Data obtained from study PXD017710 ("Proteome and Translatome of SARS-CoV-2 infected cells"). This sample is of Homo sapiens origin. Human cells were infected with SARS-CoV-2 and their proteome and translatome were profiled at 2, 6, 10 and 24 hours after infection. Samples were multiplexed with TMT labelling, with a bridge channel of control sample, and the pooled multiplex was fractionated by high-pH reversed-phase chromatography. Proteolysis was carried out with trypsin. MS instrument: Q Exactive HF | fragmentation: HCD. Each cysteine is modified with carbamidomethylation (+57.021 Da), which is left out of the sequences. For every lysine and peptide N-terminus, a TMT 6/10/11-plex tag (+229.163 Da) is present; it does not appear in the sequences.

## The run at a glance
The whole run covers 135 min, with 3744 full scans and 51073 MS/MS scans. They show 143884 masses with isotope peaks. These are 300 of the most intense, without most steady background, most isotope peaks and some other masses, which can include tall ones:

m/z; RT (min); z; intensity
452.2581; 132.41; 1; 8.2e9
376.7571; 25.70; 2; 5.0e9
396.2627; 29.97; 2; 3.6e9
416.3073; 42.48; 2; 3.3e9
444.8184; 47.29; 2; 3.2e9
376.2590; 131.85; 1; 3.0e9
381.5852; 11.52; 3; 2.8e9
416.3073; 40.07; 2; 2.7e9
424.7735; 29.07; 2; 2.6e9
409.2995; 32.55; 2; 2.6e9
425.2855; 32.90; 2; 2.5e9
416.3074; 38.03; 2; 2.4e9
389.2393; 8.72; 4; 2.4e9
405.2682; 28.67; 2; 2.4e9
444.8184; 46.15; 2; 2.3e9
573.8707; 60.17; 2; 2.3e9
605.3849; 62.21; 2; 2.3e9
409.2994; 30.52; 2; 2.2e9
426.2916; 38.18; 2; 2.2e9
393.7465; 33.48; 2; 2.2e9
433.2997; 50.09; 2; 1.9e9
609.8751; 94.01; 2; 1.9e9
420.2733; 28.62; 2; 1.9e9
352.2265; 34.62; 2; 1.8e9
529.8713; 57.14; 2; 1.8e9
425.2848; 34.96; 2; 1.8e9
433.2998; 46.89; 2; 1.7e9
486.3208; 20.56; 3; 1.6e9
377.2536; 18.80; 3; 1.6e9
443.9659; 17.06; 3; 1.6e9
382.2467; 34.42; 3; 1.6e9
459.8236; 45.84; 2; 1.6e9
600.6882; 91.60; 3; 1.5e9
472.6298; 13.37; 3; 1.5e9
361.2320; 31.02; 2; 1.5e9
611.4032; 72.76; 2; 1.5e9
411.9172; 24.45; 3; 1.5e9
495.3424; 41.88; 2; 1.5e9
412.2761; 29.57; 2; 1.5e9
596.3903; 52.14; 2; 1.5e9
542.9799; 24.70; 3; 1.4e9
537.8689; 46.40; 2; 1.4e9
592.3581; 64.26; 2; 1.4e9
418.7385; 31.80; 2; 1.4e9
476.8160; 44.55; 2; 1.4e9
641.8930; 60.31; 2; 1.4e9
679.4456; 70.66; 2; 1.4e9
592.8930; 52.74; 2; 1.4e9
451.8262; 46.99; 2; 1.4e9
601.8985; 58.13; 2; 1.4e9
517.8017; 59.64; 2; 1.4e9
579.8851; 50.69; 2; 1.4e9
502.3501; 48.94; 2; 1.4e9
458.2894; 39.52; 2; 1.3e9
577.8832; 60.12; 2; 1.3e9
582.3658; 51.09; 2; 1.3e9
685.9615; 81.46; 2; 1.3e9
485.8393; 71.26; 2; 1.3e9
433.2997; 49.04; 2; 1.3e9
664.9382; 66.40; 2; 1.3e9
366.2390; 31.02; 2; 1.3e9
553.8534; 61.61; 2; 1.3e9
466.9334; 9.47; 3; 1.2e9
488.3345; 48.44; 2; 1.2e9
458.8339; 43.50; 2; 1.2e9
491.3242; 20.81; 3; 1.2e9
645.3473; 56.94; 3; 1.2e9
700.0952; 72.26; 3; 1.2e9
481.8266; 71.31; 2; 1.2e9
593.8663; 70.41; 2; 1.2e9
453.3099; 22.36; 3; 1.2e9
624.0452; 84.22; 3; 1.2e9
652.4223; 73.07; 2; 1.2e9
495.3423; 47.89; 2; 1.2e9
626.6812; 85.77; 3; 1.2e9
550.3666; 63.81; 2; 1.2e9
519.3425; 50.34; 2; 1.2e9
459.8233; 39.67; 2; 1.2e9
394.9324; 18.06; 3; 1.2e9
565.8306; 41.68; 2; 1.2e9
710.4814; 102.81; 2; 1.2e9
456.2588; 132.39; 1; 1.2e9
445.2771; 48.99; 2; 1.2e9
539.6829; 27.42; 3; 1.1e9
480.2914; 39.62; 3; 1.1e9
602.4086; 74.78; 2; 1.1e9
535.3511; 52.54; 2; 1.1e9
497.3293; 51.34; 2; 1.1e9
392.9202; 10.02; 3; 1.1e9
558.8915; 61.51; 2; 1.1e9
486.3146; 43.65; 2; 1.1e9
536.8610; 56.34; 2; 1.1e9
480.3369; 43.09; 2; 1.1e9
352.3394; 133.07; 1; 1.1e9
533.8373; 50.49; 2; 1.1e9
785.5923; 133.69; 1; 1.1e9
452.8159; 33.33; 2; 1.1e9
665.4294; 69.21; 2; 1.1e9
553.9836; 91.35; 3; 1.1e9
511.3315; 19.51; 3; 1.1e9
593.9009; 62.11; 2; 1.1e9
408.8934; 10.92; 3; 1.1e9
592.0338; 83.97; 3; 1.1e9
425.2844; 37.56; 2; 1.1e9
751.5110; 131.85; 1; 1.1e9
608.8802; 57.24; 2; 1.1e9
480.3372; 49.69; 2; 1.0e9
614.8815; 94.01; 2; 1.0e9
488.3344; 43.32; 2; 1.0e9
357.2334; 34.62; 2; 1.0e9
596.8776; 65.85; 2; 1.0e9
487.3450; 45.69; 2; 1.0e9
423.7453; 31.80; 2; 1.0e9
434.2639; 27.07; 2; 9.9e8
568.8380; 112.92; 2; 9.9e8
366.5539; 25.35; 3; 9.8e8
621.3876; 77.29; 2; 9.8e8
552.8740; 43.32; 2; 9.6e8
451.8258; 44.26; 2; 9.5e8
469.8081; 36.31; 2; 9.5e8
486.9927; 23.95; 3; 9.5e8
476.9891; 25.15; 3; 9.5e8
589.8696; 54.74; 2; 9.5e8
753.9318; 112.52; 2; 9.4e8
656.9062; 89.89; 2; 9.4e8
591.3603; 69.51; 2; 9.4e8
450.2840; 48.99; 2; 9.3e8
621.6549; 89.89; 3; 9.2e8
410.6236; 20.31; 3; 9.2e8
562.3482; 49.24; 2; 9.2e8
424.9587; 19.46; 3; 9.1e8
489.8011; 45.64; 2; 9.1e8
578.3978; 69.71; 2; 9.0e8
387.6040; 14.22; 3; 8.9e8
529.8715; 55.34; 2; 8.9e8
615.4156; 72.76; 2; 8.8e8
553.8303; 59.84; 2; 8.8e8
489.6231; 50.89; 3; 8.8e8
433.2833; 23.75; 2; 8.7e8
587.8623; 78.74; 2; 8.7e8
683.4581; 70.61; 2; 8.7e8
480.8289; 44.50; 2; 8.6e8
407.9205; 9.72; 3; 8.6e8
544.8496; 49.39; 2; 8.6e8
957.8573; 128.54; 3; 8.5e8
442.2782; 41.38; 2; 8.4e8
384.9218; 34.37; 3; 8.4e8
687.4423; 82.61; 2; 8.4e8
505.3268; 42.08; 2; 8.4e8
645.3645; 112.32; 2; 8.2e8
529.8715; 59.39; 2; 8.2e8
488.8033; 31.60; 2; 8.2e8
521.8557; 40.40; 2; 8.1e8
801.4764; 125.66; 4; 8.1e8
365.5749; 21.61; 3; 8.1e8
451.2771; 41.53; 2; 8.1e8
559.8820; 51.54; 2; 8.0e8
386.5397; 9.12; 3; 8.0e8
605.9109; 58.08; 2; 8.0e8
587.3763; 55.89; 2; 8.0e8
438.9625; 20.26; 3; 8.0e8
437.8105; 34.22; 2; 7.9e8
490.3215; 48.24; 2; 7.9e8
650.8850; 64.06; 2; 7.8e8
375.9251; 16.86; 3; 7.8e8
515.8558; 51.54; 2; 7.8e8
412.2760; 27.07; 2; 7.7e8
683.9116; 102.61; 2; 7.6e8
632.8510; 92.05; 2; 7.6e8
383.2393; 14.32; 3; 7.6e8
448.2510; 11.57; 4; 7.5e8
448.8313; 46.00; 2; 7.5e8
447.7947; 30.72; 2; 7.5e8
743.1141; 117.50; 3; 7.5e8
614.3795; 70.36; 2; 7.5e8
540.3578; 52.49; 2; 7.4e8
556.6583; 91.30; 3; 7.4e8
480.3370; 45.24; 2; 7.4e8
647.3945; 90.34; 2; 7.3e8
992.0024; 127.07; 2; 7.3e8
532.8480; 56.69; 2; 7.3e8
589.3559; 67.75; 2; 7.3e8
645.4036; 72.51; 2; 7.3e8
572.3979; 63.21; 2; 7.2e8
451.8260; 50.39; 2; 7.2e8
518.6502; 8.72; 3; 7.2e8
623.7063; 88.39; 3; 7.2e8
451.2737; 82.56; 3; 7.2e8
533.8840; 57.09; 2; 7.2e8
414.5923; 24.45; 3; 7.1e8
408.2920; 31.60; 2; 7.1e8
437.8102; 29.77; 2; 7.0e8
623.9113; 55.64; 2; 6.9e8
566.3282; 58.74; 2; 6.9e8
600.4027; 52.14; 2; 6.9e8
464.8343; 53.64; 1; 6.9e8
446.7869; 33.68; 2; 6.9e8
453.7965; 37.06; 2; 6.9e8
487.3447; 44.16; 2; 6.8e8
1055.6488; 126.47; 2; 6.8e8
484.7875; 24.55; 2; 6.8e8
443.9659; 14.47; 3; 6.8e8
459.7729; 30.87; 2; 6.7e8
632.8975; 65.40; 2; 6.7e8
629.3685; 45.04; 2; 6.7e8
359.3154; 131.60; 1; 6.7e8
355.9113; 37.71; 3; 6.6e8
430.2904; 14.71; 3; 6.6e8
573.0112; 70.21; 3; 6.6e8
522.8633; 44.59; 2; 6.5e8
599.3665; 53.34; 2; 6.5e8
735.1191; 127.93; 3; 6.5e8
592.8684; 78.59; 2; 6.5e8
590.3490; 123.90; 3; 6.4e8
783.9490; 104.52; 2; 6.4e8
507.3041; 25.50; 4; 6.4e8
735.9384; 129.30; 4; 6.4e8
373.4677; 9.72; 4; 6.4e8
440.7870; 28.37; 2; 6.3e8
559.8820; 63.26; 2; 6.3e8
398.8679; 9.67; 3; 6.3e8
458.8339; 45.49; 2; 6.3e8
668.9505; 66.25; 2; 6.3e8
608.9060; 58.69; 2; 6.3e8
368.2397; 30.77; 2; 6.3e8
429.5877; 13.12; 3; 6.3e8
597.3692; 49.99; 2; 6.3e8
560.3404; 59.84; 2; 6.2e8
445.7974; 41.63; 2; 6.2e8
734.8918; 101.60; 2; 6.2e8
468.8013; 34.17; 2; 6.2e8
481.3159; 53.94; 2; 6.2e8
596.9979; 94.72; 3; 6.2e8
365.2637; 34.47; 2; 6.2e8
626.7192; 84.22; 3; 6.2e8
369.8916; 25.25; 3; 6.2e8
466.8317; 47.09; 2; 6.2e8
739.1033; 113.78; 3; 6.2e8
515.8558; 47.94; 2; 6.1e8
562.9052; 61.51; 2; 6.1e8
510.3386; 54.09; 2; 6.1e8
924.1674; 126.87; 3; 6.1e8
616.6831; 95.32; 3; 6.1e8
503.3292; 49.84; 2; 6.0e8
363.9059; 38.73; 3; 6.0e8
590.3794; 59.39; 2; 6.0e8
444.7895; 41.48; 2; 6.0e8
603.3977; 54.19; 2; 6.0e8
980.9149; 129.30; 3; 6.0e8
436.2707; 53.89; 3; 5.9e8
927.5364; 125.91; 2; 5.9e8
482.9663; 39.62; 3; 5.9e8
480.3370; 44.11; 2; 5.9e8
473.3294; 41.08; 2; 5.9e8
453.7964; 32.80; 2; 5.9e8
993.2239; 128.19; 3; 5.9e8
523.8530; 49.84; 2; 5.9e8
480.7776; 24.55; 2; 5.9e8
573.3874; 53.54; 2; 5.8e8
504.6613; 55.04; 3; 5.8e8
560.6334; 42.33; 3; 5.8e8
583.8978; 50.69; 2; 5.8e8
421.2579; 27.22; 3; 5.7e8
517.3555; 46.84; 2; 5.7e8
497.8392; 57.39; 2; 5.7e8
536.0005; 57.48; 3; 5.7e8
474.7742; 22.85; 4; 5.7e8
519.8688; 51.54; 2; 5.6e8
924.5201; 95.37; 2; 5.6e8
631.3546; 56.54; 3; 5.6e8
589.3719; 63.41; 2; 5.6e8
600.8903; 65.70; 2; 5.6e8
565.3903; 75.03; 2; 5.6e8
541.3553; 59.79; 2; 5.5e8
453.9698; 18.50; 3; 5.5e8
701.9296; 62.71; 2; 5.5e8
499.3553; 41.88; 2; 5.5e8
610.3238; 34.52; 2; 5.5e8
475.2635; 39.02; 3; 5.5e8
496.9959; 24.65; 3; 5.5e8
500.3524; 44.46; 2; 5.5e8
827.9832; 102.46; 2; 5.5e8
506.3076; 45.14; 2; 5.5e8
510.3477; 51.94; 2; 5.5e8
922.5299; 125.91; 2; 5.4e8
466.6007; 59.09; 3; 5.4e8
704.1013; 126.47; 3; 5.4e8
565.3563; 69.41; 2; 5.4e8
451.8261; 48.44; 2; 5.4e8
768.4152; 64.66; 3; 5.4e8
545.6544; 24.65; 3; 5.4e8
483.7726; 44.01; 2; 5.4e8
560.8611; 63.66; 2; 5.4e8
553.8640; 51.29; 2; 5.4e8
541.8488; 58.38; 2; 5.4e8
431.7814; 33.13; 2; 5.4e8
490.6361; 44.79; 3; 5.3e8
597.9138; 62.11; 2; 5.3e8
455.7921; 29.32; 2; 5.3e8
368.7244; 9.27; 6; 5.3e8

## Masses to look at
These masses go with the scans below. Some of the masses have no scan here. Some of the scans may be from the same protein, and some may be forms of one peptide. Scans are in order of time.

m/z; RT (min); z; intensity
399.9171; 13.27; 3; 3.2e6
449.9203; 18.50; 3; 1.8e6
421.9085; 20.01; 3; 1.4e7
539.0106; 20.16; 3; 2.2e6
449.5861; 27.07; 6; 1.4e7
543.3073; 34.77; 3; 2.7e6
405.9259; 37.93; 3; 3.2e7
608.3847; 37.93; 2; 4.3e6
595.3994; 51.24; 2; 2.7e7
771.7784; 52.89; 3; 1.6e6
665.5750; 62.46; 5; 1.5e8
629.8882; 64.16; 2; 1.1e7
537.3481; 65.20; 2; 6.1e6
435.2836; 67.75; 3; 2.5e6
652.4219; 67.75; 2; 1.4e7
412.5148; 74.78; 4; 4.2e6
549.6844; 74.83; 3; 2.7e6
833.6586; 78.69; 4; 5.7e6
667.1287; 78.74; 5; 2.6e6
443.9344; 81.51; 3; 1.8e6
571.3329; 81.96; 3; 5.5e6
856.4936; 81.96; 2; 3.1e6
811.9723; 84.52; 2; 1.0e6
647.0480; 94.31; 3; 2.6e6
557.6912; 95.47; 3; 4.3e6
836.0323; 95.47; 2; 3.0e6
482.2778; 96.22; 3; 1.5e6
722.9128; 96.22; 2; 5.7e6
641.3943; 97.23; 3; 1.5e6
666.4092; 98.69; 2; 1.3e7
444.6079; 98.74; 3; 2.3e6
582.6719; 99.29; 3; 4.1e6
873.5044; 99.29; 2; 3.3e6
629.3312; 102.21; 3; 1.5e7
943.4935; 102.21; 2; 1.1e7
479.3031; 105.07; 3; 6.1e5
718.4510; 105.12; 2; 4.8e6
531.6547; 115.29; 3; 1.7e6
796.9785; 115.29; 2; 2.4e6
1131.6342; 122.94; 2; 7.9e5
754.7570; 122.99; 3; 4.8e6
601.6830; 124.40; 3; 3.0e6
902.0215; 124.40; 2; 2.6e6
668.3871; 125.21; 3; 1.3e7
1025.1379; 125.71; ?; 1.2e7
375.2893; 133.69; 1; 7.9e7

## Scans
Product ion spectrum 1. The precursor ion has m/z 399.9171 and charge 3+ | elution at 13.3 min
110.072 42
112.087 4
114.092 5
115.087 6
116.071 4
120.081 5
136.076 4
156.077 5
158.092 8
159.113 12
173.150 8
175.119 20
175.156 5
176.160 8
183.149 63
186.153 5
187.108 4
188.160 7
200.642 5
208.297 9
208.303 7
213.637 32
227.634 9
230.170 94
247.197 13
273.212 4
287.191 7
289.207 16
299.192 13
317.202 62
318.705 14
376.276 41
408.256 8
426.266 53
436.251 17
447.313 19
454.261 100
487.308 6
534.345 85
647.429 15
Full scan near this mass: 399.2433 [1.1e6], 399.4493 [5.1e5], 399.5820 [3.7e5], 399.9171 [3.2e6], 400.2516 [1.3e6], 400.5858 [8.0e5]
Annotated peaks:
- immonium H, 110.072
- b(2) 2+, 227.634
- whole tag, 230.170
- a(1), 289.207
- b(1), 317.202
- y(1), 376.276
- a(2), 426.266
- b(2)-H2O, 436.251
- y(2), 447.313
- b(2), 454.261
- y(3), 534.345
- y(4), 647.429
Candidates:
* SHPISAK - 99%

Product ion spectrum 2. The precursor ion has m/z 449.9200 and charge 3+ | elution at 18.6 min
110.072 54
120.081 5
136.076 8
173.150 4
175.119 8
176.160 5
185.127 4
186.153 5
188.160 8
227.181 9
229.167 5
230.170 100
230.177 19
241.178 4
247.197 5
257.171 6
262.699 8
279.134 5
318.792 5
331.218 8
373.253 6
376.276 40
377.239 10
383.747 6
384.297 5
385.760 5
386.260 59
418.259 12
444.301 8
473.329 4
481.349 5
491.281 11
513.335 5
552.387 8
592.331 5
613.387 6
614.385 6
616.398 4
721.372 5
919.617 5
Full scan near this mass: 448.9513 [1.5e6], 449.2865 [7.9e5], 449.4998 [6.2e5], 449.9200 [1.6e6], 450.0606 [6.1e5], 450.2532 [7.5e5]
Annotated peaks:
- immonium H, 110.072
- immonium F, 120.081
- whole tag, 230.170
- y(2) 2+, 257.171
- y(1), 376.276
- b(1), 377.239
- b(2), 491.281
- y(2), 513.335
- b(3), 592.331
- b(4), 721.372
Candidates:
* FNTENHK - 99%

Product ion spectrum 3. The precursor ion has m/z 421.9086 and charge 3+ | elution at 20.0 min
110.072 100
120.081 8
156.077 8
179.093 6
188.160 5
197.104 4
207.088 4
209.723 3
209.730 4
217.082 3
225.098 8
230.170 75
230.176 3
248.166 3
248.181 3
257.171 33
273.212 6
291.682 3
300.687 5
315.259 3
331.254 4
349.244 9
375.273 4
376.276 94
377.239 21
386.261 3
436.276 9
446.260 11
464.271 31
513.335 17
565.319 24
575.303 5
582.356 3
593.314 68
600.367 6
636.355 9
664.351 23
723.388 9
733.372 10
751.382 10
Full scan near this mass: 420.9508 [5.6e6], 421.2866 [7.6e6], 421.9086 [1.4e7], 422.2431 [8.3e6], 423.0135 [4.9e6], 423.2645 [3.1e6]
Annotated peaks:
- immonium H, 110.072
- immonium F, 120.081
- SH-CO internal, 197.104
- SH-H2O internal, 207.088
- SE internal, 217.082
- SH internal, 225.098
- whole tag, 230.170
- y(2) 2+, 257.171
- y(3)-H2O 2+, 291.682
- y(3) 2+, 300.687
- a(1), 349.244
- y(1), 376.276
- b(1), 377.239
- a(2), 436.276
- b(2)-H2O, 446.260
- b(2), 464.271
- y(2), 513.335
- a(3), 565.319
- b(3)-H2O, 575.303
- y(3)-H2O, 582.356
- b(3), 593.314
- y(3), 600.367
- a(4), 636.355
- b(4), 664.351
- a(5), 723.388
- b(5)-H2O, 733.372
- b(5), 751.382
Candidates:
* FSEASHK - 99%

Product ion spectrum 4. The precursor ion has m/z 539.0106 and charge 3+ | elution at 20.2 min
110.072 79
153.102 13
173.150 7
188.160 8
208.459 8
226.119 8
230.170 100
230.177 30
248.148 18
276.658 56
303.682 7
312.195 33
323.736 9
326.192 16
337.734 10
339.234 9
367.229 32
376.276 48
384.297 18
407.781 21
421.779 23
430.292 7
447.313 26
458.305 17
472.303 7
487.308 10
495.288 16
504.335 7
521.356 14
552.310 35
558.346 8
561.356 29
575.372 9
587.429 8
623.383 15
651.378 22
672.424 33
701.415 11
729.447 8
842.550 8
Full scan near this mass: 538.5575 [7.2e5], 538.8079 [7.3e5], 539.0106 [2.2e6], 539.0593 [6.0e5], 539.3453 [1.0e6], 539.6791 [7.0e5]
Annotated peaks:
- whole tag, 230.170
- b(2) 2+, 337.734
- y(1), 376.276
- b(4) 2+, 421.779
- y(2), 447.313
- b(5) 2+, 472.303
- y(3)-NH3, 558.346
- y(3), 575.372
- b(1), 587.429
- y(4), 672.424
- b(4), 842.550
Candidates:
* KSPATPQAK - 99%

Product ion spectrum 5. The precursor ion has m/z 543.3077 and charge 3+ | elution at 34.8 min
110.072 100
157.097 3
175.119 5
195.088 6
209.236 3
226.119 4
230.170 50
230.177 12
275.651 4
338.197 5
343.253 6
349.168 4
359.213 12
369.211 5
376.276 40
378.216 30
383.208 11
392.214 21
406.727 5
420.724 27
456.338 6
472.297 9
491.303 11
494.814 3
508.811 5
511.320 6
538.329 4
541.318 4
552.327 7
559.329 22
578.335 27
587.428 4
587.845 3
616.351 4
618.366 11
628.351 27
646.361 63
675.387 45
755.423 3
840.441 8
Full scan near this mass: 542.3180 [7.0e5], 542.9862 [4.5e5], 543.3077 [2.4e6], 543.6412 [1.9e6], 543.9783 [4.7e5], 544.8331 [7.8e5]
Annotated peaks:
- immonium H, 110.072
- HG internal, 195.088
- whole tag, 230.170
- y(4) 2+, 338.197
- b(1), 359.213
- y(1), 376.276
- b(5)-H2O 2+, 383.208
- b(5) 2+, 392.214
- b(6) 2+, 420.724
- b(2), 472.297
- y(2), 491.303
- b(3)-H2O, 541.318
- b(3), 559.329
- y(3), 578.335
- a(4), 618.366
- b(4)-H2O, 628.351
- b(4), 646.361
- y(4), 675.387
- b(6), 840.441
Candidates:
* EISSHGLPSDK - 99%

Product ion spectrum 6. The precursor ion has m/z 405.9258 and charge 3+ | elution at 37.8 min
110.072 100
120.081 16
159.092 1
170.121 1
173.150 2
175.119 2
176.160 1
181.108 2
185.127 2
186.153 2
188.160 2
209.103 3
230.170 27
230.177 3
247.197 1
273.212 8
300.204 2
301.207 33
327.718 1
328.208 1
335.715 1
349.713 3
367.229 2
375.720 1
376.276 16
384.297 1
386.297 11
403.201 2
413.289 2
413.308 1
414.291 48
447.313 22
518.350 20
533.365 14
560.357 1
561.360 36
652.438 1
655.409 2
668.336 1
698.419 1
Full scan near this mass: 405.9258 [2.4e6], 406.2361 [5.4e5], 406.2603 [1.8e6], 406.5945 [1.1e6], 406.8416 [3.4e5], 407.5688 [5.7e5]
Annotated peaks:
- immonium H, 110.072
- immonium F, 120.081
- HA-CO internal, 181.108
- HA internal, 209.103
- whole tag, 230.170
- a(1), 273.212
- b(1), 301.207
- y(4) 2+, 328.208
- b(4) 2+, 349.713
- y(1), 376.276
- a(2), 386.297
- b(2), 414.291
- y(2), 447.313
- y(3), 518.350
- a(3), 533.365
- b(3), 561.360
- y(4), 655.409
- b(4), 698.419
Candidates:
* ALFHAAK - 99%

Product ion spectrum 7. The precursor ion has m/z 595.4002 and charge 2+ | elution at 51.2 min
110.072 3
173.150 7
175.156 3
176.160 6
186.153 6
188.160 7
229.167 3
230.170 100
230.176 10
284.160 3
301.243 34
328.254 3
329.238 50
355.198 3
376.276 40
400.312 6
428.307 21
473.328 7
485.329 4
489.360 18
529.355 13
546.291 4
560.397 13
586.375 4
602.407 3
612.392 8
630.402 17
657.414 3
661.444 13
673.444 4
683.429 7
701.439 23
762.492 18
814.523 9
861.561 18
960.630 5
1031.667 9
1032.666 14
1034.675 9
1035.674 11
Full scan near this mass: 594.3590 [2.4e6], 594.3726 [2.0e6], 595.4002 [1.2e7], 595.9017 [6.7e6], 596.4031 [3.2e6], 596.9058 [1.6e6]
Annotated peaks:
- whole tag, 230.170
- a(1), 301.243
- b(1), 329.238
- y(1), 376.276
- a(2), 400.312
- b(2), 428.307
- y(2), 489.360
- b(3), 529.355
- y(3), 560.397
- a(4), 602.407
- b(4)-H2O, 612.392
- b(4), 630.402
- y(4), 661.444
- a(5), 673.444
- b(5)-H2O, 683.429
- b(5), 701.439
- y(5), 762.492
- b(6), 814.523
- y(6), 861.561
Candidates:
* VVTTAIK - 99%

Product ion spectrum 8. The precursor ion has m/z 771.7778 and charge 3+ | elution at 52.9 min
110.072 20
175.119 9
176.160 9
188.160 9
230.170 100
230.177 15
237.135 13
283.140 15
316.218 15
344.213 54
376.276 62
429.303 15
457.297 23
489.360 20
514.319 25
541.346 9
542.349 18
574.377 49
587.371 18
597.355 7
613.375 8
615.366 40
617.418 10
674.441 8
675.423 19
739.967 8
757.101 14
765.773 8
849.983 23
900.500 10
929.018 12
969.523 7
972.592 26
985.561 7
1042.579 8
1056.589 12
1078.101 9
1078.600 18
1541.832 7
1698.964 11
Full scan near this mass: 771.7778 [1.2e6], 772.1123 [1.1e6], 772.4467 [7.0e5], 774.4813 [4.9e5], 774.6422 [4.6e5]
Annotated peaks:
- whole tag, 230.170
- a(1), 316.218
- b(1), 344.213
- y(1), 376.276
- a(2), 429.303
- b(2), 457.297
- b(3), 514.319
- y(3), 574.377
- a(4), 587.371
- b(4)-H2O, 597.355
- y(9) 2+, 613.375
- b(4), 615.366
- y(4), 675.423
- precursor-H2O 3+, 765.773
- y(14) 2+, 849.983
- b(7), 900.500
- y(16) 2+, 929.018
- b(17) 2+, 969.523
- y(7), 972.592
- y(17) 2+, 985.561
- y(14), 1698.964
Candidates:
* NLGTPTSSTPRPSITPTK - 99%

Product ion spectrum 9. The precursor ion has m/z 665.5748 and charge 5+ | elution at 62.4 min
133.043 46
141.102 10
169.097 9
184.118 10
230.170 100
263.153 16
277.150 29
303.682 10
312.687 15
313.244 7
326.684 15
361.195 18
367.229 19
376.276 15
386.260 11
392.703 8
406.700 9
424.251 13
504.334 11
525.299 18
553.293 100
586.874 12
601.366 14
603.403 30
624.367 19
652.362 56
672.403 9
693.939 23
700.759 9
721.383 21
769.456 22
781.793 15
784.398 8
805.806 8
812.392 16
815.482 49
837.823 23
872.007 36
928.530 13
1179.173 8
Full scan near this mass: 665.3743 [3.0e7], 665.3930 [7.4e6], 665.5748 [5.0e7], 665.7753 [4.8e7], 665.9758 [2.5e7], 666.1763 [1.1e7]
Annotated peaks: no ion series assigned
Candidates: unassigned

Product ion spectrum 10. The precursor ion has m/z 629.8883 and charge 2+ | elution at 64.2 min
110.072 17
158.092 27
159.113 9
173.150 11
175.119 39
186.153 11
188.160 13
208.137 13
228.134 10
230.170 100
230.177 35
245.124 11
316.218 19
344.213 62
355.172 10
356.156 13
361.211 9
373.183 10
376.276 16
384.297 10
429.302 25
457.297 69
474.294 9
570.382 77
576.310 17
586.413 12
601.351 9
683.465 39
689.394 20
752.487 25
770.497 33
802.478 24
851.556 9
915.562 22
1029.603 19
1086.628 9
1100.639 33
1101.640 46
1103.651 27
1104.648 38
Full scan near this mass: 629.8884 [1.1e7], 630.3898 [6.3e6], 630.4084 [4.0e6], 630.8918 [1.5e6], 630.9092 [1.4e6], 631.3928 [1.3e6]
Annotated peaks:
- y(1)-NH3, 158.092
- y(1), 175.119
- VQ internal, 228.134
- whole tag, 230.170
- y(2)-NH3, 245.124
- a(1), 316.218
- b(1), 344.213
- y(3)-NH3, 373.183
- a(2), 429.302
- b(2), 457.297
- b(3), 570.382
- y(5), 576.310
- b(4), 683.465
- y(6), 689.394
- b(5)-H2O, 752.487
- b(5), 770.497
- y(7), 802.478
- b(6)-H2O, 851.556
- y(8), 915.562
Candidates:
* NLLISVQSR - 99%

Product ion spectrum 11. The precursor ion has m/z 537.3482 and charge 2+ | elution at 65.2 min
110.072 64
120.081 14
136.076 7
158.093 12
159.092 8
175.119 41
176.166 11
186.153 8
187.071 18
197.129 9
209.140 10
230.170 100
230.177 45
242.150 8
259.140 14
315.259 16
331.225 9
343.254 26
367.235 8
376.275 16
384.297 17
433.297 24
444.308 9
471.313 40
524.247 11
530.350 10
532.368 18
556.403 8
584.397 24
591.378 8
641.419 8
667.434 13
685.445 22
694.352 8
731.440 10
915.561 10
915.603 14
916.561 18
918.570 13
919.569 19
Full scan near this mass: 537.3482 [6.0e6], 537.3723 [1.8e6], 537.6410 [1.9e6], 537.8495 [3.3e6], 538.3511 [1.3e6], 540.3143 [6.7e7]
Annotated peaks:
- y(1)-NH3, 158.093
- y(1), 175.119
- whole tag, 230.170
- y(2)-NH3, 259.140
- a(1), 315.259
- b(1), 343.254
- b(2), 471.313
- a(3), 556.403
- b(3), 584.397
- b(4)-H2O, 667.434
- b(4), 685.445
- y(6), 731.440
Candidates:
* LQITLTR - 98%

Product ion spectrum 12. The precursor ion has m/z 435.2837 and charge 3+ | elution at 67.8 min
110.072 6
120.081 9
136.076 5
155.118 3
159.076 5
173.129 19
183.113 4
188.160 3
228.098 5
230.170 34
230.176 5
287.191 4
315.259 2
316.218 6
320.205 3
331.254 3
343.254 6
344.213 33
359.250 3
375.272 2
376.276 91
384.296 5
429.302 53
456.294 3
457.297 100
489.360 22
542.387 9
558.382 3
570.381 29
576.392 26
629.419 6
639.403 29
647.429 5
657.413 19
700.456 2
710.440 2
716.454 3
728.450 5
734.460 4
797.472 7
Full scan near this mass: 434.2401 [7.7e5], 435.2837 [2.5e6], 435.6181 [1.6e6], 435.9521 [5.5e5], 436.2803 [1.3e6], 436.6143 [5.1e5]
Annotated peaks:
- SA internal, 159.076
- whole tag, 230.170
- b(1), 287.191
- a(2), 316.218
- b(2), 344.213
- y(1)-NH3, 359.250
- y(1), 376.276
- a(3), 429.302
- b(3), 457.297
- y(2), 489.360
- a(4), 542.387
- y(3)-H2O, 558.382
- b(4), 570.381
- y(3), 576.392
- y(4)-H2O, 629.419
- b(5)-H2O, 639.403
- y(4), 647.429
- b(5), 657.413
- a(6), 700.456
- b(6)-H2O, 710.440
- y(5)-H2O, 716.454
- b(6), 728.450
- y(5), 734.460
- b(7)-H2O, 797.472
Candidates:
* GGLISASIK - 99%

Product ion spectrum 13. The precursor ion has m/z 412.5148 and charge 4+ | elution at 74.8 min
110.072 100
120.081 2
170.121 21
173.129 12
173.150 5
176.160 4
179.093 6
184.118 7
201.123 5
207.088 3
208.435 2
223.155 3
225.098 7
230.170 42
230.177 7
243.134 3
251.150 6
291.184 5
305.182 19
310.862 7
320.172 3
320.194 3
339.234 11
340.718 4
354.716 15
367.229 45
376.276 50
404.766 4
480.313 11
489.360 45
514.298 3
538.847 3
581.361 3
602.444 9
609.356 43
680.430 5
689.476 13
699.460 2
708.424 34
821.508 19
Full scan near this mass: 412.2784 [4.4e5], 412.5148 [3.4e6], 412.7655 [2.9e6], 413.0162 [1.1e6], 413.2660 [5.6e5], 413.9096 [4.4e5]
Annotated peaks:
- immonium H, 110.072
- SL-CO internal, 173.129
- b(1) 2+, 184.118
- SL internal, 201.123
- HS-H2O internal, 207.088
- LH-CO internal, 223.155
- HS internal, 225.098
- whole tag, 230.170
- LE internal, 243.134
- LH internal, 251.150
- b(3) 2+, 305.182
- b(6) 3+, 320.194
- a(1), 339.234
- b(4) 2+, 354.716
- b(1), 367.229
- y(1), 376.276
- y(5)-H2O 2+, 404.766
- b(2), 480.313
- y(2), 489.360
- b(7)-H2O 2+, 514.298
- a(3), 581.361
- y(3), 602.444
- b(3), 609.356
- a(4), 680.430
- y(4), 689.476
- b(4), 708.424
- b(5), 821.508
Candidates:
* HLEVLHSLLK - 99%

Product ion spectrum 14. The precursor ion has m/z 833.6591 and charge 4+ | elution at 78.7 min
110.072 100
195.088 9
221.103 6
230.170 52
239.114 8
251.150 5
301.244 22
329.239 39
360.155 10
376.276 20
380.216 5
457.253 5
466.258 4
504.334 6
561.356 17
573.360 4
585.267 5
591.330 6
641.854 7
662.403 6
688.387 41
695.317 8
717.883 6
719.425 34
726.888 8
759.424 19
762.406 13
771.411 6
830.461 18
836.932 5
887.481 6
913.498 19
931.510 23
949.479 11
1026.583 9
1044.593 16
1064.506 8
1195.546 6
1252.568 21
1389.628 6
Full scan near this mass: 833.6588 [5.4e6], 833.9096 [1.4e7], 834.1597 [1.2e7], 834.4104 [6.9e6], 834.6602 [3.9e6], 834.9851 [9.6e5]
Annotated peaks:
- immonium H, 110.072
- HG internal, 195.088
- HT-H2O internal, 221.103
- whole tag, 230.170
- HT internal, 239.114
- LH internal, 251.150
- a(1), 301.244
- b(1), 329.239
- PFD internal, 360.155
- y(1), 376.276
- y(2), 504.334
- y(3), 561.356
- b(3), 573.360
- b(9) 2+, 591.330
- b(10) 2+, 641.854
- y(4), 662.403
- b(4), 688.387
- y(11) 2+, 695.317
- y(5), 719.425
- b(12)-H2O 2+, 726.888
- b(5), 759.424
- b(13)-H2O 2+, 762.406
- b(13) 2+, 771.411
- b(6), 830.461
- b(14) 2+, 836.932
- b(7)-H2O, 913.498
- b(7), 931.510
- y(7), 949.479
- b(8)-H2O, 1026.583
- b(8), 1044.593
- y(8), 1064.506
- y(9), 1195.546
- y(10), 1252.568
- y(11), 1389.628
Candidates:
* VPFDAATLHTSTAMAAQHGMDDDGTGQK - 99%

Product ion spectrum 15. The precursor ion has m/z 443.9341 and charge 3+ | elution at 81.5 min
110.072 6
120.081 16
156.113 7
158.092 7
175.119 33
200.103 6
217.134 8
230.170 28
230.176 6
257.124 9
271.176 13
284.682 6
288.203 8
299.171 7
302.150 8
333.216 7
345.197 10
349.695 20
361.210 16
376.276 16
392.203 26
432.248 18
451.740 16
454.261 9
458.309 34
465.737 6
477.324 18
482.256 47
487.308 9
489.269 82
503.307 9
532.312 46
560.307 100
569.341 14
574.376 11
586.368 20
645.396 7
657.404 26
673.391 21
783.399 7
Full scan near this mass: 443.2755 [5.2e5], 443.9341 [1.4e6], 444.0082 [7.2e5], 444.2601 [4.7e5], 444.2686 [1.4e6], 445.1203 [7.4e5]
Annotated peaks:
- y(1)-NH3, 158.092
- y(1), 175.119
- AQ internal, 200.103
- whole tag, 230.170
- AQG internal, 257.124
- y(2)-NH3, 271.176
- y(2), 288.203
- QGL internal, 299.171
- a(1), 333.216
- b(1), 361.210
- b(2), 432.248
- y(4), 458.309
- b(3), 489.269
- a(4), 532.312
- b(4), 560.307
- y(5)-NH3, 569.341
- y(5), 586.368
- a(5), 645.396
- y(6), 657.404
- b(5), 673.391
Candidates:
* MAGAIAQGLIR - 99%

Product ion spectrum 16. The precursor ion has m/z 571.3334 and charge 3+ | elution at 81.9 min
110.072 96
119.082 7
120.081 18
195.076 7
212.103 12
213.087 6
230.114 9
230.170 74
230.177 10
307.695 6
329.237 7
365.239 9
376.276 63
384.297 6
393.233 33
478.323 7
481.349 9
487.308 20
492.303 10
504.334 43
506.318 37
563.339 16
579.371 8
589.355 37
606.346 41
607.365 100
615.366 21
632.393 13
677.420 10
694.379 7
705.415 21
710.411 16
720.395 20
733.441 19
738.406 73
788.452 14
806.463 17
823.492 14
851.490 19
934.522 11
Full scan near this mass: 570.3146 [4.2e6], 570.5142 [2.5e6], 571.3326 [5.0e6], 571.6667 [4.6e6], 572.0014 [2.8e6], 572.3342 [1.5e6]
Annotated peaks:
- QT-H2O internal, 212.103
- QT internal, 230.114
- whole tag, 230.170
- a(1), 365.239
- y(1), 376.276
- b(1), 393.233
- a(2), 478.323
- y(2)-NH3, 487.308
- y(2), 504.334
- b(2), 506.318
- a(3), 579.371
- b(3)-H2O, 589.355
- b(3), 607.365
- y(3)-NH3, 615.366
- y(3), 632.393
- a(4), 710.411
- b(4)-H2O, 720.395
- y(4), 733.441
- b(4), 738.406
- a(5), 823.492
- b(5), 851.490
Candidates:
* YLTMLQTQQK - 99%

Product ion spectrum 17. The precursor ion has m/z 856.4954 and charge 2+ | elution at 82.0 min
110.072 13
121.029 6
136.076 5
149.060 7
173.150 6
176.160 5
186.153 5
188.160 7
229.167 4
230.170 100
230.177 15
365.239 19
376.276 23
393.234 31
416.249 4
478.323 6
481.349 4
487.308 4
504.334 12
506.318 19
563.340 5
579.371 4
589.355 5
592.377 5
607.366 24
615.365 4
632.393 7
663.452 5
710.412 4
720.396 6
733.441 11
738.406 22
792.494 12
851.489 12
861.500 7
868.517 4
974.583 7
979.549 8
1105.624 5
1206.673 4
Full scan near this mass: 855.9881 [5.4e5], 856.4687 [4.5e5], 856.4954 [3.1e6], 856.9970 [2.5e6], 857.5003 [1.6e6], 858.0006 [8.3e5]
The same neutral mass as scan 16, at another charge and at about the same time. Recurring here: scan 16's b(2), b(3), b(4), b(5), y(1), y(2), y(3) and y(4).
Annotated peaks:
- immonium Y, 136.076
- whole tag, 230.170
- a(1), 365.239
- y(1), 376.276
- b(1), 393.234
- a(2), 478.323
- y(2)-NH3, 487.308
- y(2), 504.334
- b(2), 506.318
- a(3), 579.371
- b(3)-H2O, 589.355
- b(3), 607.366
- y(3)-NH3, 615.365
- y(3), 632.393
- a(4), 710.412
- b(4)-H2O, 720.396
- y(4), 733.441
- b(4), 738.406
- b(5), 851.489
- y(5), 861.500
- y(6), 974.583
- b(6), 979.549
- y(7), 1105.624
- y(8), 1206.673
Candidates:
* YLTMLQTQQK - 99%

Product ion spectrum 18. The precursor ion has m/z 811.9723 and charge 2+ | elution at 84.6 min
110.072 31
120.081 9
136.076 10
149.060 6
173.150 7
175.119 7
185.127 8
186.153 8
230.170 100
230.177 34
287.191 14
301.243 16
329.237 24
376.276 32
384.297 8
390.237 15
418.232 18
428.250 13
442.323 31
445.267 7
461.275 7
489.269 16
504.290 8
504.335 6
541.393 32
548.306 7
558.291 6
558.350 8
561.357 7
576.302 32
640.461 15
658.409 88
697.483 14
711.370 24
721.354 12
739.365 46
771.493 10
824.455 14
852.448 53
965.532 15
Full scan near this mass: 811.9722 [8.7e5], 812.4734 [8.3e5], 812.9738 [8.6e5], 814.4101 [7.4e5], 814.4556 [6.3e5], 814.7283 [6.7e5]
Annotated peaks:
- immonium Y, 136.076
- whole tag, 230.170
- b(1), 287.191
- y(1), 376.276
- a(2), 390.237
- b(2), 418.232
- a(3), 461.275
- b(3), 489.269
- y(2), 504.335
- a(4), 548.306
- b(4)-H2O, 558.291
- y(3), 561.357
- b(4), 576.302
- y(4), 658.409
- a(5), 711.370
- b(5)-H2O, 721.354
- b(5), 739.365
- y(5), 771.493
- a(6), 824.455
- b(6), 852.448
- b(7), 965.532
Candidates:
* GMASYLLPGQK - 99%

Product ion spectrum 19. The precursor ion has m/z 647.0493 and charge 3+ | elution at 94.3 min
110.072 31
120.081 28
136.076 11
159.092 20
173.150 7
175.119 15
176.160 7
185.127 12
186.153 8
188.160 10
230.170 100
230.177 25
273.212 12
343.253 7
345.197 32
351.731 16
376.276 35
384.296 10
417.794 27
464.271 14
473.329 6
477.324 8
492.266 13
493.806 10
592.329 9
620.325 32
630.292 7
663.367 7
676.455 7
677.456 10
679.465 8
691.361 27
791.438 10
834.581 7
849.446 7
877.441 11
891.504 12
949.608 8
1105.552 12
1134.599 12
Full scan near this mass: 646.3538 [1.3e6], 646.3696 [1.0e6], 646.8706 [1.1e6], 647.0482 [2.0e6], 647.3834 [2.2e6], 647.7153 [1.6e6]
Annotated peaks:
- immonium F, 120.081
- immonium W, 159.092
- whole tag, 230.170
- b(1), 345.197
- y(1), 376.276
- y(3) 2+, 417.794
- a(2), 464.271
- b(2), 492.266
- a(3), 592.329
- b(3), 620.325
- a(4), 663.367
- b(4), 691.361
- y(3), 834.581
- a(5), 849.446
- b(5), 877.441
- y(4), 949.608
- b(7), 1105.552
Candidates:
* DFQAWLDTKK - 99%

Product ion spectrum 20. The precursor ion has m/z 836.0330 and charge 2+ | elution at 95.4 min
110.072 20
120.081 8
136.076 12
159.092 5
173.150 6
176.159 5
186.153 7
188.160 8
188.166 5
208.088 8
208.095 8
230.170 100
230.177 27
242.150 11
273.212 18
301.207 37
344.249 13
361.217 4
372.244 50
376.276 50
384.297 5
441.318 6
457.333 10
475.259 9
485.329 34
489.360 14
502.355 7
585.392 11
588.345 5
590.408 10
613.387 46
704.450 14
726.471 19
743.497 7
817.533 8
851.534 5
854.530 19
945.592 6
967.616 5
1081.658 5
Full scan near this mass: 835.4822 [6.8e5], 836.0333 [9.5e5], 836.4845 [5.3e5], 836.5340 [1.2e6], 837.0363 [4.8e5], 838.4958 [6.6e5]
Annotated peaks:
- whole tag, 230.170
- LQ internal, 242.150
- a(1), 273.212
- b(1), 301.207
- a(2), 344.249
- b(2), 372.244
- y(1), 376.276
- a(3), 457.333
- b(3), 485.329
- y(2), 489.360
- a(4), 585.392
- y(3), 590.408
- b(4), 613.387
- y(4), 704.450
- b(5), 726.471
- y(5), 817.533
- b(6), 854.530
- y(6), 945.592
- b(7), 967.616
- b(8), 1081.658
Candidates:
* AALQLQLNTIK - 99%

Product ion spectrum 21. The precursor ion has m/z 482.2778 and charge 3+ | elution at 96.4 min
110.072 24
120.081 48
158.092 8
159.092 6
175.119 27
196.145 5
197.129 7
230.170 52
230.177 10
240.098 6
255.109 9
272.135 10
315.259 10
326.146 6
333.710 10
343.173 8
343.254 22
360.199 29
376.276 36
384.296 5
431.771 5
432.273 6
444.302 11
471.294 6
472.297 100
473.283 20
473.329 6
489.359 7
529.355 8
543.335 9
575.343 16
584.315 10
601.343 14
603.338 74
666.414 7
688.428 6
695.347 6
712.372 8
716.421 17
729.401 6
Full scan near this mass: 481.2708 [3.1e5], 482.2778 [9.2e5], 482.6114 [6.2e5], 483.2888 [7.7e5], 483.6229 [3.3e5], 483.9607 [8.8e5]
Annotated peaks:
- y(1)-NH3, 158.092
- y(1), 175.119
- whole tag, 230.170
- y(2)-NH3, 272.135
- a(1), 315.259
- y(3)-NH3, 343.173
- b(1), 343.254
- y(3), 360.199
- a(2), 444.302
- b(2), 472.297
- y(4), 473.283
- a(3), 575.343
- y(5)-NH3, 584.315
- y(5), 601.343
- b(3), 603.338
- a(4), 688.428
- y(6)-NH3, 712.372
- b(4), 716.421
- y(6), 729.401
Candidates:
* LEMLQQIANR - 99%

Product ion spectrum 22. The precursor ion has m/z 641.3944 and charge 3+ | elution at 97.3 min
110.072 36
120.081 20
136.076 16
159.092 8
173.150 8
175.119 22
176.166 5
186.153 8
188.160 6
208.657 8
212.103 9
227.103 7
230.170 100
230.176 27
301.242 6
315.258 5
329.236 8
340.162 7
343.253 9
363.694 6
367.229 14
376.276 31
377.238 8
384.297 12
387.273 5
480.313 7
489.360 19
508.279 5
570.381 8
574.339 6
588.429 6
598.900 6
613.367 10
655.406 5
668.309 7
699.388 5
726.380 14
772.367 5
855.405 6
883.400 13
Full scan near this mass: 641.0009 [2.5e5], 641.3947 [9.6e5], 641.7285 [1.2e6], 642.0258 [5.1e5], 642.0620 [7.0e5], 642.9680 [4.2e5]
Annotated peaks:
- immonium H, 110.072
- y(1), 175.119
- whole tag, 230.170
- b(4) 2+, 363.694
- b(1), 367.229
- y(3), 387.273
- b(2), 480.313
- y(8) 2+, 598.900
- y(5), 613.367
- b(7) 2+, 655.406
- b(4), 726.380
Candidates:
* HLMDLLKPELVR - 99%

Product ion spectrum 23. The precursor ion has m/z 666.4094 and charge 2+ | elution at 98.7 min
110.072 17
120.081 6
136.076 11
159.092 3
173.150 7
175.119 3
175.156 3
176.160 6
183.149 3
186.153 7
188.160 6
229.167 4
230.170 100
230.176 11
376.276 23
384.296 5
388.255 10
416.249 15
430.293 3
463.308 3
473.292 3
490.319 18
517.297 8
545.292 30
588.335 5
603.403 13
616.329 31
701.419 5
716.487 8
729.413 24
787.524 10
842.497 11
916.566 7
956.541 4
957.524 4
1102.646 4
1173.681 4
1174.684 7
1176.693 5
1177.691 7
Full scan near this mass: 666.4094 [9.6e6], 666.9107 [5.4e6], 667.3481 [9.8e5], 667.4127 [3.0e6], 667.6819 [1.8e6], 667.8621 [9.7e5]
Annotated peaks:
- immonium W, 159.092
- whole tag, 230.170
- y(1), 376.276
- a(1), 388.255
- b(1), 416.249
- y(2)-NH3, 473.292
- y(2), 490.319
- a(2), 517.297
- b(2), 545.292
- a(3), 588.335
- y(3), 603.403
- b(3), 616.329
- a(4), 701.419
- y(4), 716.487
- b(4), 729.413
- y(5), 787.524
- b(5), 842.497
- y(6), 916.566
- b(6), 956.541
Candidates:
* WEALLNK - 99%

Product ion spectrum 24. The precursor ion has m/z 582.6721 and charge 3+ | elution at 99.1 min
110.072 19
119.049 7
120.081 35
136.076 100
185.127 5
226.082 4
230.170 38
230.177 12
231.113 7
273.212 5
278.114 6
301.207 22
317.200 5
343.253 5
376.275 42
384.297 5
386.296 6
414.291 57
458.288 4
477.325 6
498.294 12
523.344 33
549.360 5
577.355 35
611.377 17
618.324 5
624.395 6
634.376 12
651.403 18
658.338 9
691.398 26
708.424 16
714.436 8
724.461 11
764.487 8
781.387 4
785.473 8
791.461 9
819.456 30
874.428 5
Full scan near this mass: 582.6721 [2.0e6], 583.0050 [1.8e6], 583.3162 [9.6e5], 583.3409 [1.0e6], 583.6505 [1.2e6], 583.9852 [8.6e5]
Annotated peaks:
- immonium F, 120.081
- immonium Y, 136.076
- whole tag, 230.170
- a(1), 273.212
- YN internal, 278.114
- b(1), 301.207
- y(1), 376.275
- a(2), 386.296
- b(2), 414.291
- y(2), 523.344
- a(3), 549.360
- b(3), 577.355
- y(3)-NH3, 634.376
- y(3), 651.403
- b(4), 691.398
- y(4), 764.487
- a(5), 791.461
- b(5), 819.456
Candidates:
* ALYNQYLQFK - 99%

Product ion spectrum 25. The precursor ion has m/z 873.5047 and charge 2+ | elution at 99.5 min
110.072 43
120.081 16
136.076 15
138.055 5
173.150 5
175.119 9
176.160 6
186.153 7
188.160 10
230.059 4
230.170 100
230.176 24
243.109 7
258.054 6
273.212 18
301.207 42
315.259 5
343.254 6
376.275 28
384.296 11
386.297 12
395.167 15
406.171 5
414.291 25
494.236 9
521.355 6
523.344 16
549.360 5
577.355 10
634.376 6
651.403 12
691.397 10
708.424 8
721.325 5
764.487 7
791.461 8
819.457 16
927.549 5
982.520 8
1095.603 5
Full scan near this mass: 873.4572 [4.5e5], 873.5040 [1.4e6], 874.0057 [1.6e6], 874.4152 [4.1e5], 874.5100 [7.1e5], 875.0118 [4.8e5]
The same neutral mass as scan 24, in a different charge state and at about the same time. Recurring here: that scan's b(2), b(3), b(4), b(5), y(1), y(2), y(3) and y(4).
Annotated peaks:
- immonium F, 120.081
- immonium Y, 136.076
- whole tag, 230.170
- NQ internal, 243.109
- a(1), 273.212
- b(1), 301.207
- y(1), 376.275
- a(2), 386.297
- YNQ internal, 406.171
- b(2), 414.291
- y(2), 523.344
- a(3), 549.360
- b(3), 577.355
- y(3)-NH3, 634.376
- y(3), 651.403
- b(4), 691.397
- y(4), 764.487
- a(5), 791.461
- b(5), 819.457
- y(5), 927.549
- b(6), 982.520
- b(7), 1095.603
Candidates:
* ALYNQYLQFK - 99%

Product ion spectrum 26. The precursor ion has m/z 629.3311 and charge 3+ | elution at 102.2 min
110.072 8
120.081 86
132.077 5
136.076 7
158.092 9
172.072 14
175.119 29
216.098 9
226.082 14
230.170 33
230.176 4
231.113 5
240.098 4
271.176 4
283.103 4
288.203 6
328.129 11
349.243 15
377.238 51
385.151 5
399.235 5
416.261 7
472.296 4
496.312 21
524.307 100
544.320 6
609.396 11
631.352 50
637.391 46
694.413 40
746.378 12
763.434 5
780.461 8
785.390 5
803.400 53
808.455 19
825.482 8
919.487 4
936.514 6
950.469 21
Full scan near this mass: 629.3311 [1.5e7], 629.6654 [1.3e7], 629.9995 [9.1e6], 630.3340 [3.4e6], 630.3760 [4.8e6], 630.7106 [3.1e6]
Annotated peaks:
- immonium F, 120.081
- y(1)-NH3, 158.092
- GN internal, 172.072
- y(1), 175.119
- SQ internal, 216.098
- whole tag, 230.170
- y(2)-NH3, 271.176
- y(2), 288.203
- a(1), 349.243
- b(1), 377.238
- y(3)-NH3, 399.235
- y(3), 416.261
- a(2), 496.312
- b(2), 524.307
- y(4), 544.320
- a(3), 609.396
- y(5), 631.352
- b(3), 637.391
- b(4), 694.413
- y(6), 746.378
- a(5), 780.461
- y(7)-H2O, 785.390
- y(7), 803.400
- b(5), 808.455
- b(6)-NH3, 919.487
- b(6), 936.514
- y(8), 950.469
Candidates:
* FFLGNQFGDSQQLR - 99%

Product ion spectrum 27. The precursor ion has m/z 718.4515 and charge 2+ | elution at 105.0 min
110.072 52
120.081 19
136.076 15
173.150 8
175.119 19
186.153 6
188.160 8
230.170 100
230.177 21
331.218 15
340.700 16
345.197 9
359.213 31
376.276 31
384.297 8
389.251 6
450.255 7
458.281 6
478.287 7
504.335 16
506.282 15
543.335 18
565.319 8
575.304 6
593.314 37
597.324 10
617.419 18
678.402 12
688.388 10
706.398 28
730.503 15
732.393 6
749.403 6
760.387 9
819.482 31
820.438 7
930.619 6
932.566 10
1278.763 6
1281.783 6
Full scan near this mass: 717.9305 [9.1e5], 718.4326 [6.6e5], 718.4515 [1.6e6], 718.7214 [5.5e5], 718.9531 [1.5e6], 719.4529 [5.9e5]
Annotated peaks:
- immonium F, 120.081
- whole tag, 230.170
- a(1), 331.218
- b(1), 359.213
- y(1), 376.276
- a(2), 478.287
- y(2), 504.335
- b(2), 506.282
- a(3), 565.319
- b(3)-H2O, 575.304
- b(3), 593.314
- y(3), 617.419
- a(4), 678.402
- b(4)-H2O, 688.388
- b(4), 706.398
- y(4), 730.503
- b(5), 819.482
- y(6), 930.619
- b(6), 932.566
Candidates:
* EFSILLQK - 99%

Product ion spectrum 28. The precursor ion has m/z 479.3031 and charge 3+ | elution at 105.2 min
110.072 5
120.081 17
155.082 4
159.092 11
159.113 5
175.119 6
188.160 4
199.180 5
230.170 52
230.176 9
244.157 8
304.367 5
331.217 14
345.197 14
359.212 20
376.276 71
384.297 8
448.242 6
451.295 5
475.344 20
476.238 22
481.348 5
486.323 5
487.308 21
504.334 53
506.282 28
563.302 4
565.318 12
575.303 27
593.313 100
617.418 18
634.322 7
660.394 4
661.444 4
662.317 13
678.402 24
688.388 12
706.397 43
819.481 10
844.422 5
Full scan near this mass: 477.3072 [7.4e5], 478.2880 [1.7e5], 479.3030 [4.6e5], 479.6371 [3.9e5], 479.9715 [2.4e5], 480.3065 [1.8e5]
Same neutral mass as scan 27, in a different charge state and at about the same time. Recurring here: that scan's b(1), b(2), b(3), b(4), b(5), y(1), y(2) and y(3).
Annotated peaks:
- immonium F, 120.081
- whole tag, 230.170
- y(2)-NH3 2+, 244.157
- a(1), 331.217
- b(1), 359.212
- y(1), 376.276
- y(2)-H2O, 486.323
- y(2)-NH3, 487.308
- y(2), 504.334
- b(2), 506.282
- a(3), 565.318
- b(3)-H2O, 575.303
- b(3), 593.313
- y(3), 617.418
- a(4), 678.402
- b(4)-H2O, 688.388
- b(4), 706.397
- b(5), 819.481
Candidates:
* EFSILLQK - 99%

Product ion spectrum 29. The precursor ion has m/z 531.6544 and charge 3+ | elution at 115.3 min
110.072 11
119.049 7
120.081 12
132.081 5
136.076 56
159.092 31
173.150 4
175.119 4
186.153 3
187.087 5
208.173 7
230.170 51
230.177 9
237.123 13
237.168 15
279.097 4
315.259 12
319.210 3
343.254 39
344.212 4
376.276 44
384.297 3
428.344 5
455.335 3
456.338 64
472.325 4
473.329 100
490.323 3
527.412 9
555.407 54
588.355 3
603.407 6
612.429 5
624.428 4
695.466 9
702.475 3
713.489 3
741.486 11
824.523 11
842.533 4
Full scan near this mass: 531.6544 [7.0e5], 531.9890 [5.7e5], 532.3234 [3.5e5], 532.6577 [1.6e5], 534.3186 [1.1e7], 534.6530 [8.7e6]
Annotated peaks:
- immonium Y, 136.076
- immonium W, 159.092
- whole tag, 230.170
- y(2) 2+, 237.168
- YD internal, 279.097
- a(1), 315.259
- b(1), 343.254
- y(1), 376.276
- a(2), 428.344
- b(2), 456.338
- y(2), 473.329
- a(3), 527.412
- b(3), 555.407
- y(3), 588.355
- a(4), 713.489
- b(4), 741.486
- b(5)-H2O, 824.523
- b(5), 842.533
Candidates:
* LLVWTYDPK - 99%

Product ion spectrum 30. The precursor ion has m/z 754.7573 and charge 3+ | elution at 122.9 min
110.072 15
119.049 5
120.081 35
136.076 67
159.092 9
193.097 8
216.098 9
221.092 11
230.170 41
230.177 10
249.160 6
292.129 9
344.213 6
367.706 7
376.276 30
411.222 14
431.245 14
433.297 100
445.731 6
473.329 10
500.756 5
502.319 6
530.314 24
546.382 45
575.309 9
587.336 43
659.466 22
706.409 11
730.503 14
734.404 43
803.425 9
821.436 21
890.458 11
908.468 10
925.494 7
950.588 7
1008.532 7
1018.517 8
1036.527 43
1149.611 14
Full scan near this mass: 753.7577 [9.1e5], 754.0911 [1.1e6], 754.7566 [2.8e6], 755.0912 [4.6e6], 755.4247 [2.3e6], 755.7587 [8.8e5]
Annotated peaks:
- immonium F, 120.081
- immonium Y, 136.076
- YG-CO internal, 193.097
- SQ internal, 216.098
- YG internal, 221.092
- whole tag, 230.170
- GFS internal, 292.129
- b(1), 344.213
- y(1), 376.276
- b(2), 431.245
- y(2), 433.297
- a(3), 502.319
- b(3), 530.314
- y(3), 546.382
- b(4), 587.336
- y(4), 659.466
- a(5), 706.409
- y(5), 730.503
- b(5), 734.404
- b(6)-H2O, 803.425
- b(6), 821.436
- b(7)-H2O, 890.458
- b(7), 908.468
- y(7), 950.588
- a(8), 1008.532
- b(8)-H2O, 1018.517
- b(8), 1036.527
- b(9), 1149.611
Candidates:
* NSVGFSSQLYGYALLGK - 99%

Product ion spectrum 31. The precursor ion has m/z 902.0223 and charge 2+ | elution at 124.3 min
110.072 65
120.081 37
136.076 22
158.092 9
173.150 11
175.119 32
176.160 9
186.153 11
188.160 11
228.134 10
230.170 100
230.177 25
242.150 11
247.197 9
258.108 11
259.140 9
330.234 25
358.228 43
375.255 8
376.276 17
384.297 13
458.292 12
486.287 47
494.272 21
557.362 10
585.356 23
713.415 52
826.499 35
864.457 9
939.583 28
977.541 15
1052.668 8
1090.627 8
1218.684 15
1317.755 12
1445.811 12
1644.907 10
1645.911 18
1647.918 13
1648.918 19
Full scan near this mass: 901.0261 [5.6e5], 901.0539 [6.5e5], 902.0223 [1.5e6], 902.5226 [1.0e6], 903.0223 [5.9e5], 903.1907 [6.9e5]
Annotated peaks:
- immonium F, 120.081
- y(1)-NH3, 158.092
- y(1), 175.119
- QV internal, 228.134
- whole tag, 230.170
- QI internal, 242.150
- QE internal, 258.108
- y(2)-NH3, 259.140
- a(1), 330.234
- b(1), 358.228
- a(2), 458.292
- b(2), 486.287
- y(4), 494.272
- a(3), 557.362
- b(3), 585.356
- b(4), 713.415
- b(5), 826.499
- y(7), 864.457
- b(6), 939.583
- y(8), 977.541
- b(7), 1052.668
- y(9), 1090.627
- y(10), 1218.684
- y(11), 1317.755
- y(12), 1445.811
Candidates:
* QQVQILLQEFATR - 99%

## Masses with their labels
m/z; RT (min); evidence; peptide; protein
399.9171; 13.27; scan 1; SHPISAK; DST
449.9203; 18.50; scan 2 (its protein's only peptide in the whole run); FNTENHK; XYLB (rests on one peptide)
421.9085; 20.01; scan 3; FSEASHK; DST
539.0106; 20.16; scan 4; KSPATPQAK; NAPG
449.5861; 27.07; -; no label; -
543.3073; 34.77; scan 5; EISSHGLPSDK; DST
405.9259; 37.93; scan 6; ALFHAAK; NAPG
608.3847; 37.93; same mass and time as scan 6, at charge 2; ALFHAAK; NAPG
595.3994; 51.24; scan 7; VVTTAIK; DST
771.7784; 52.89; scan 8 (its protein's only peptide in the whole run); NLGTPTSSTPRPSITPTK; C2CD2L (rests on one peptide)
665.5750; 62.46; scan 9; no label; -
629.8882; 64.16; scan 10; NLLISVQSR; DST
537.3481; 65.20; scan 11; LQITLTR; DST
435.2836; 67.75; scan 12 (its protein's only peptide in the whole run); GGLISASIK; CAPN5 (rests on one peptide)
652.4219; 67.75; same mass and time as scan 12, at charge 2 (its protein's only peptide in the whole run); GGLISASIK; CAPN5 (rests on one peptide)
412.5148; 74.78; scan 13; HLEVLHSLLK; DST
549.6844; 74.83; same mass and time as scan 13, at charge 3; HLEVLHSLLK; DST
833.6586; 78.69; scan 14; VPFDAATLHTSTAMAAQHGMDDDGTGQK; GSN
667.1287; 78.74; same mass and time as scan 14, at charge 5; VPFDAATLHTSTAMAAQHGMDDDGTGQK; GSN
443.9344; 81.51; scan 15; MAGAIAQGLIR; PYCR3
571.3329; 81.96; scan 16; YLTMLQTQQK; DST
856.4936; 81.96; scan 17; YLTMLQTQQK; DST
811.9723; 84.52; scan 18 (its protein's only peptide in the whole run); GMASYLLPGQK; FAM120B (rests on one peptide)
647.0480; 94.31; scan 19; DFQAWLDTKK; DST
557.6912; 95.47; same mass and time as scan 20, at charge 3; AALQLQLNTIK; DST
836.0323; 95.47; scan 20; AALQLQLNTIK; DST
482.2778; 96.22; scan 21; LEMLQQIANR; DST
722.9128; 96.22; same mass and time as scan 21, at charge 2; LEMLQQIANR; DST
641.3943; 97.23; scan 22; HLMDLLKPELVR; TUBGCP3
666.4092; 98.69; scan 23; WEALLNK; DST
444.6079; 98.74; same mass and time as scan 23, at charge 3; WEALLNK; DST
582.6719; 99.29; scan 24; ALYNQYLQFK; DST
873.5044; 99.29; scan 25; ALYNQYLQFK; DST
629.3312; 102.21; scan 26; FFLGNQFGDSQQLR; DST
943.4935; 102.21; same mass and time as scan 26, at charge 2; FFLGNQFGDSQQLR; DST
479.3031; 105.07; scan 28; EFSILLQK; DST
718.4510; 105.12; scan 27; EFSILLQK; DST
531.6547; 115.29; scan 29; LLVWTYDPK; TUBGCP3
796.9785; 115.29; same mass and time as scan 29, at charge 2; LLVWTYDPK; TUBGCP3
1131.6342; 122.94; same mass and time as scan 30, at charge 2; NSVGFSSQLYGYALLGK; MRPS27
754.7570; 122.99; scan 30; NSVGFSSQLYGYALLGK; MRPS27
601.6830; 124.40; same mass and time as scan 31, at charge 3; QQVQILLQEFATR; DST
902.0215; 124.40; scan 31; QQVQILLQEFATR; DST
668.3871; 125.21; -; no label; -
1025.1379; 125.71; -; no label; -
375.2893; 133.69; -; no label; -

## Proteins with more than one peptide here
- Scans 1, 3, 5, 7, 10, 11, 13, 16, 17, 19, 20, 21, 23, 24, 25, 26, 27, 28 and 31: 16 peptides of Dystonin (DST, Q03001). These scans cover residues 308-317, 383-392, 3754-3760, 4152-4158, 4247-4253, 4319-4339, 4666-4678, 4857-4866, 4872-4878, 4923-4933, 5100-5109, 5292-5299, 5482-5488, 6676-6684 and 7307-7320 of its 7570 residues.
- Scans 4 and 6: 2 peptides of Gamma-soluble NSF attachment protein (NAPG, Q99747). These scans cover residues 70-76 and 283-291 of its 312 residues.
- Scans 22 and 29: 2 peptides of Gamma-tubulin complex component 3 (TUBGCP3, Q96CW5). These scans cover residues 367-375 and 576-587 of its 907 residues.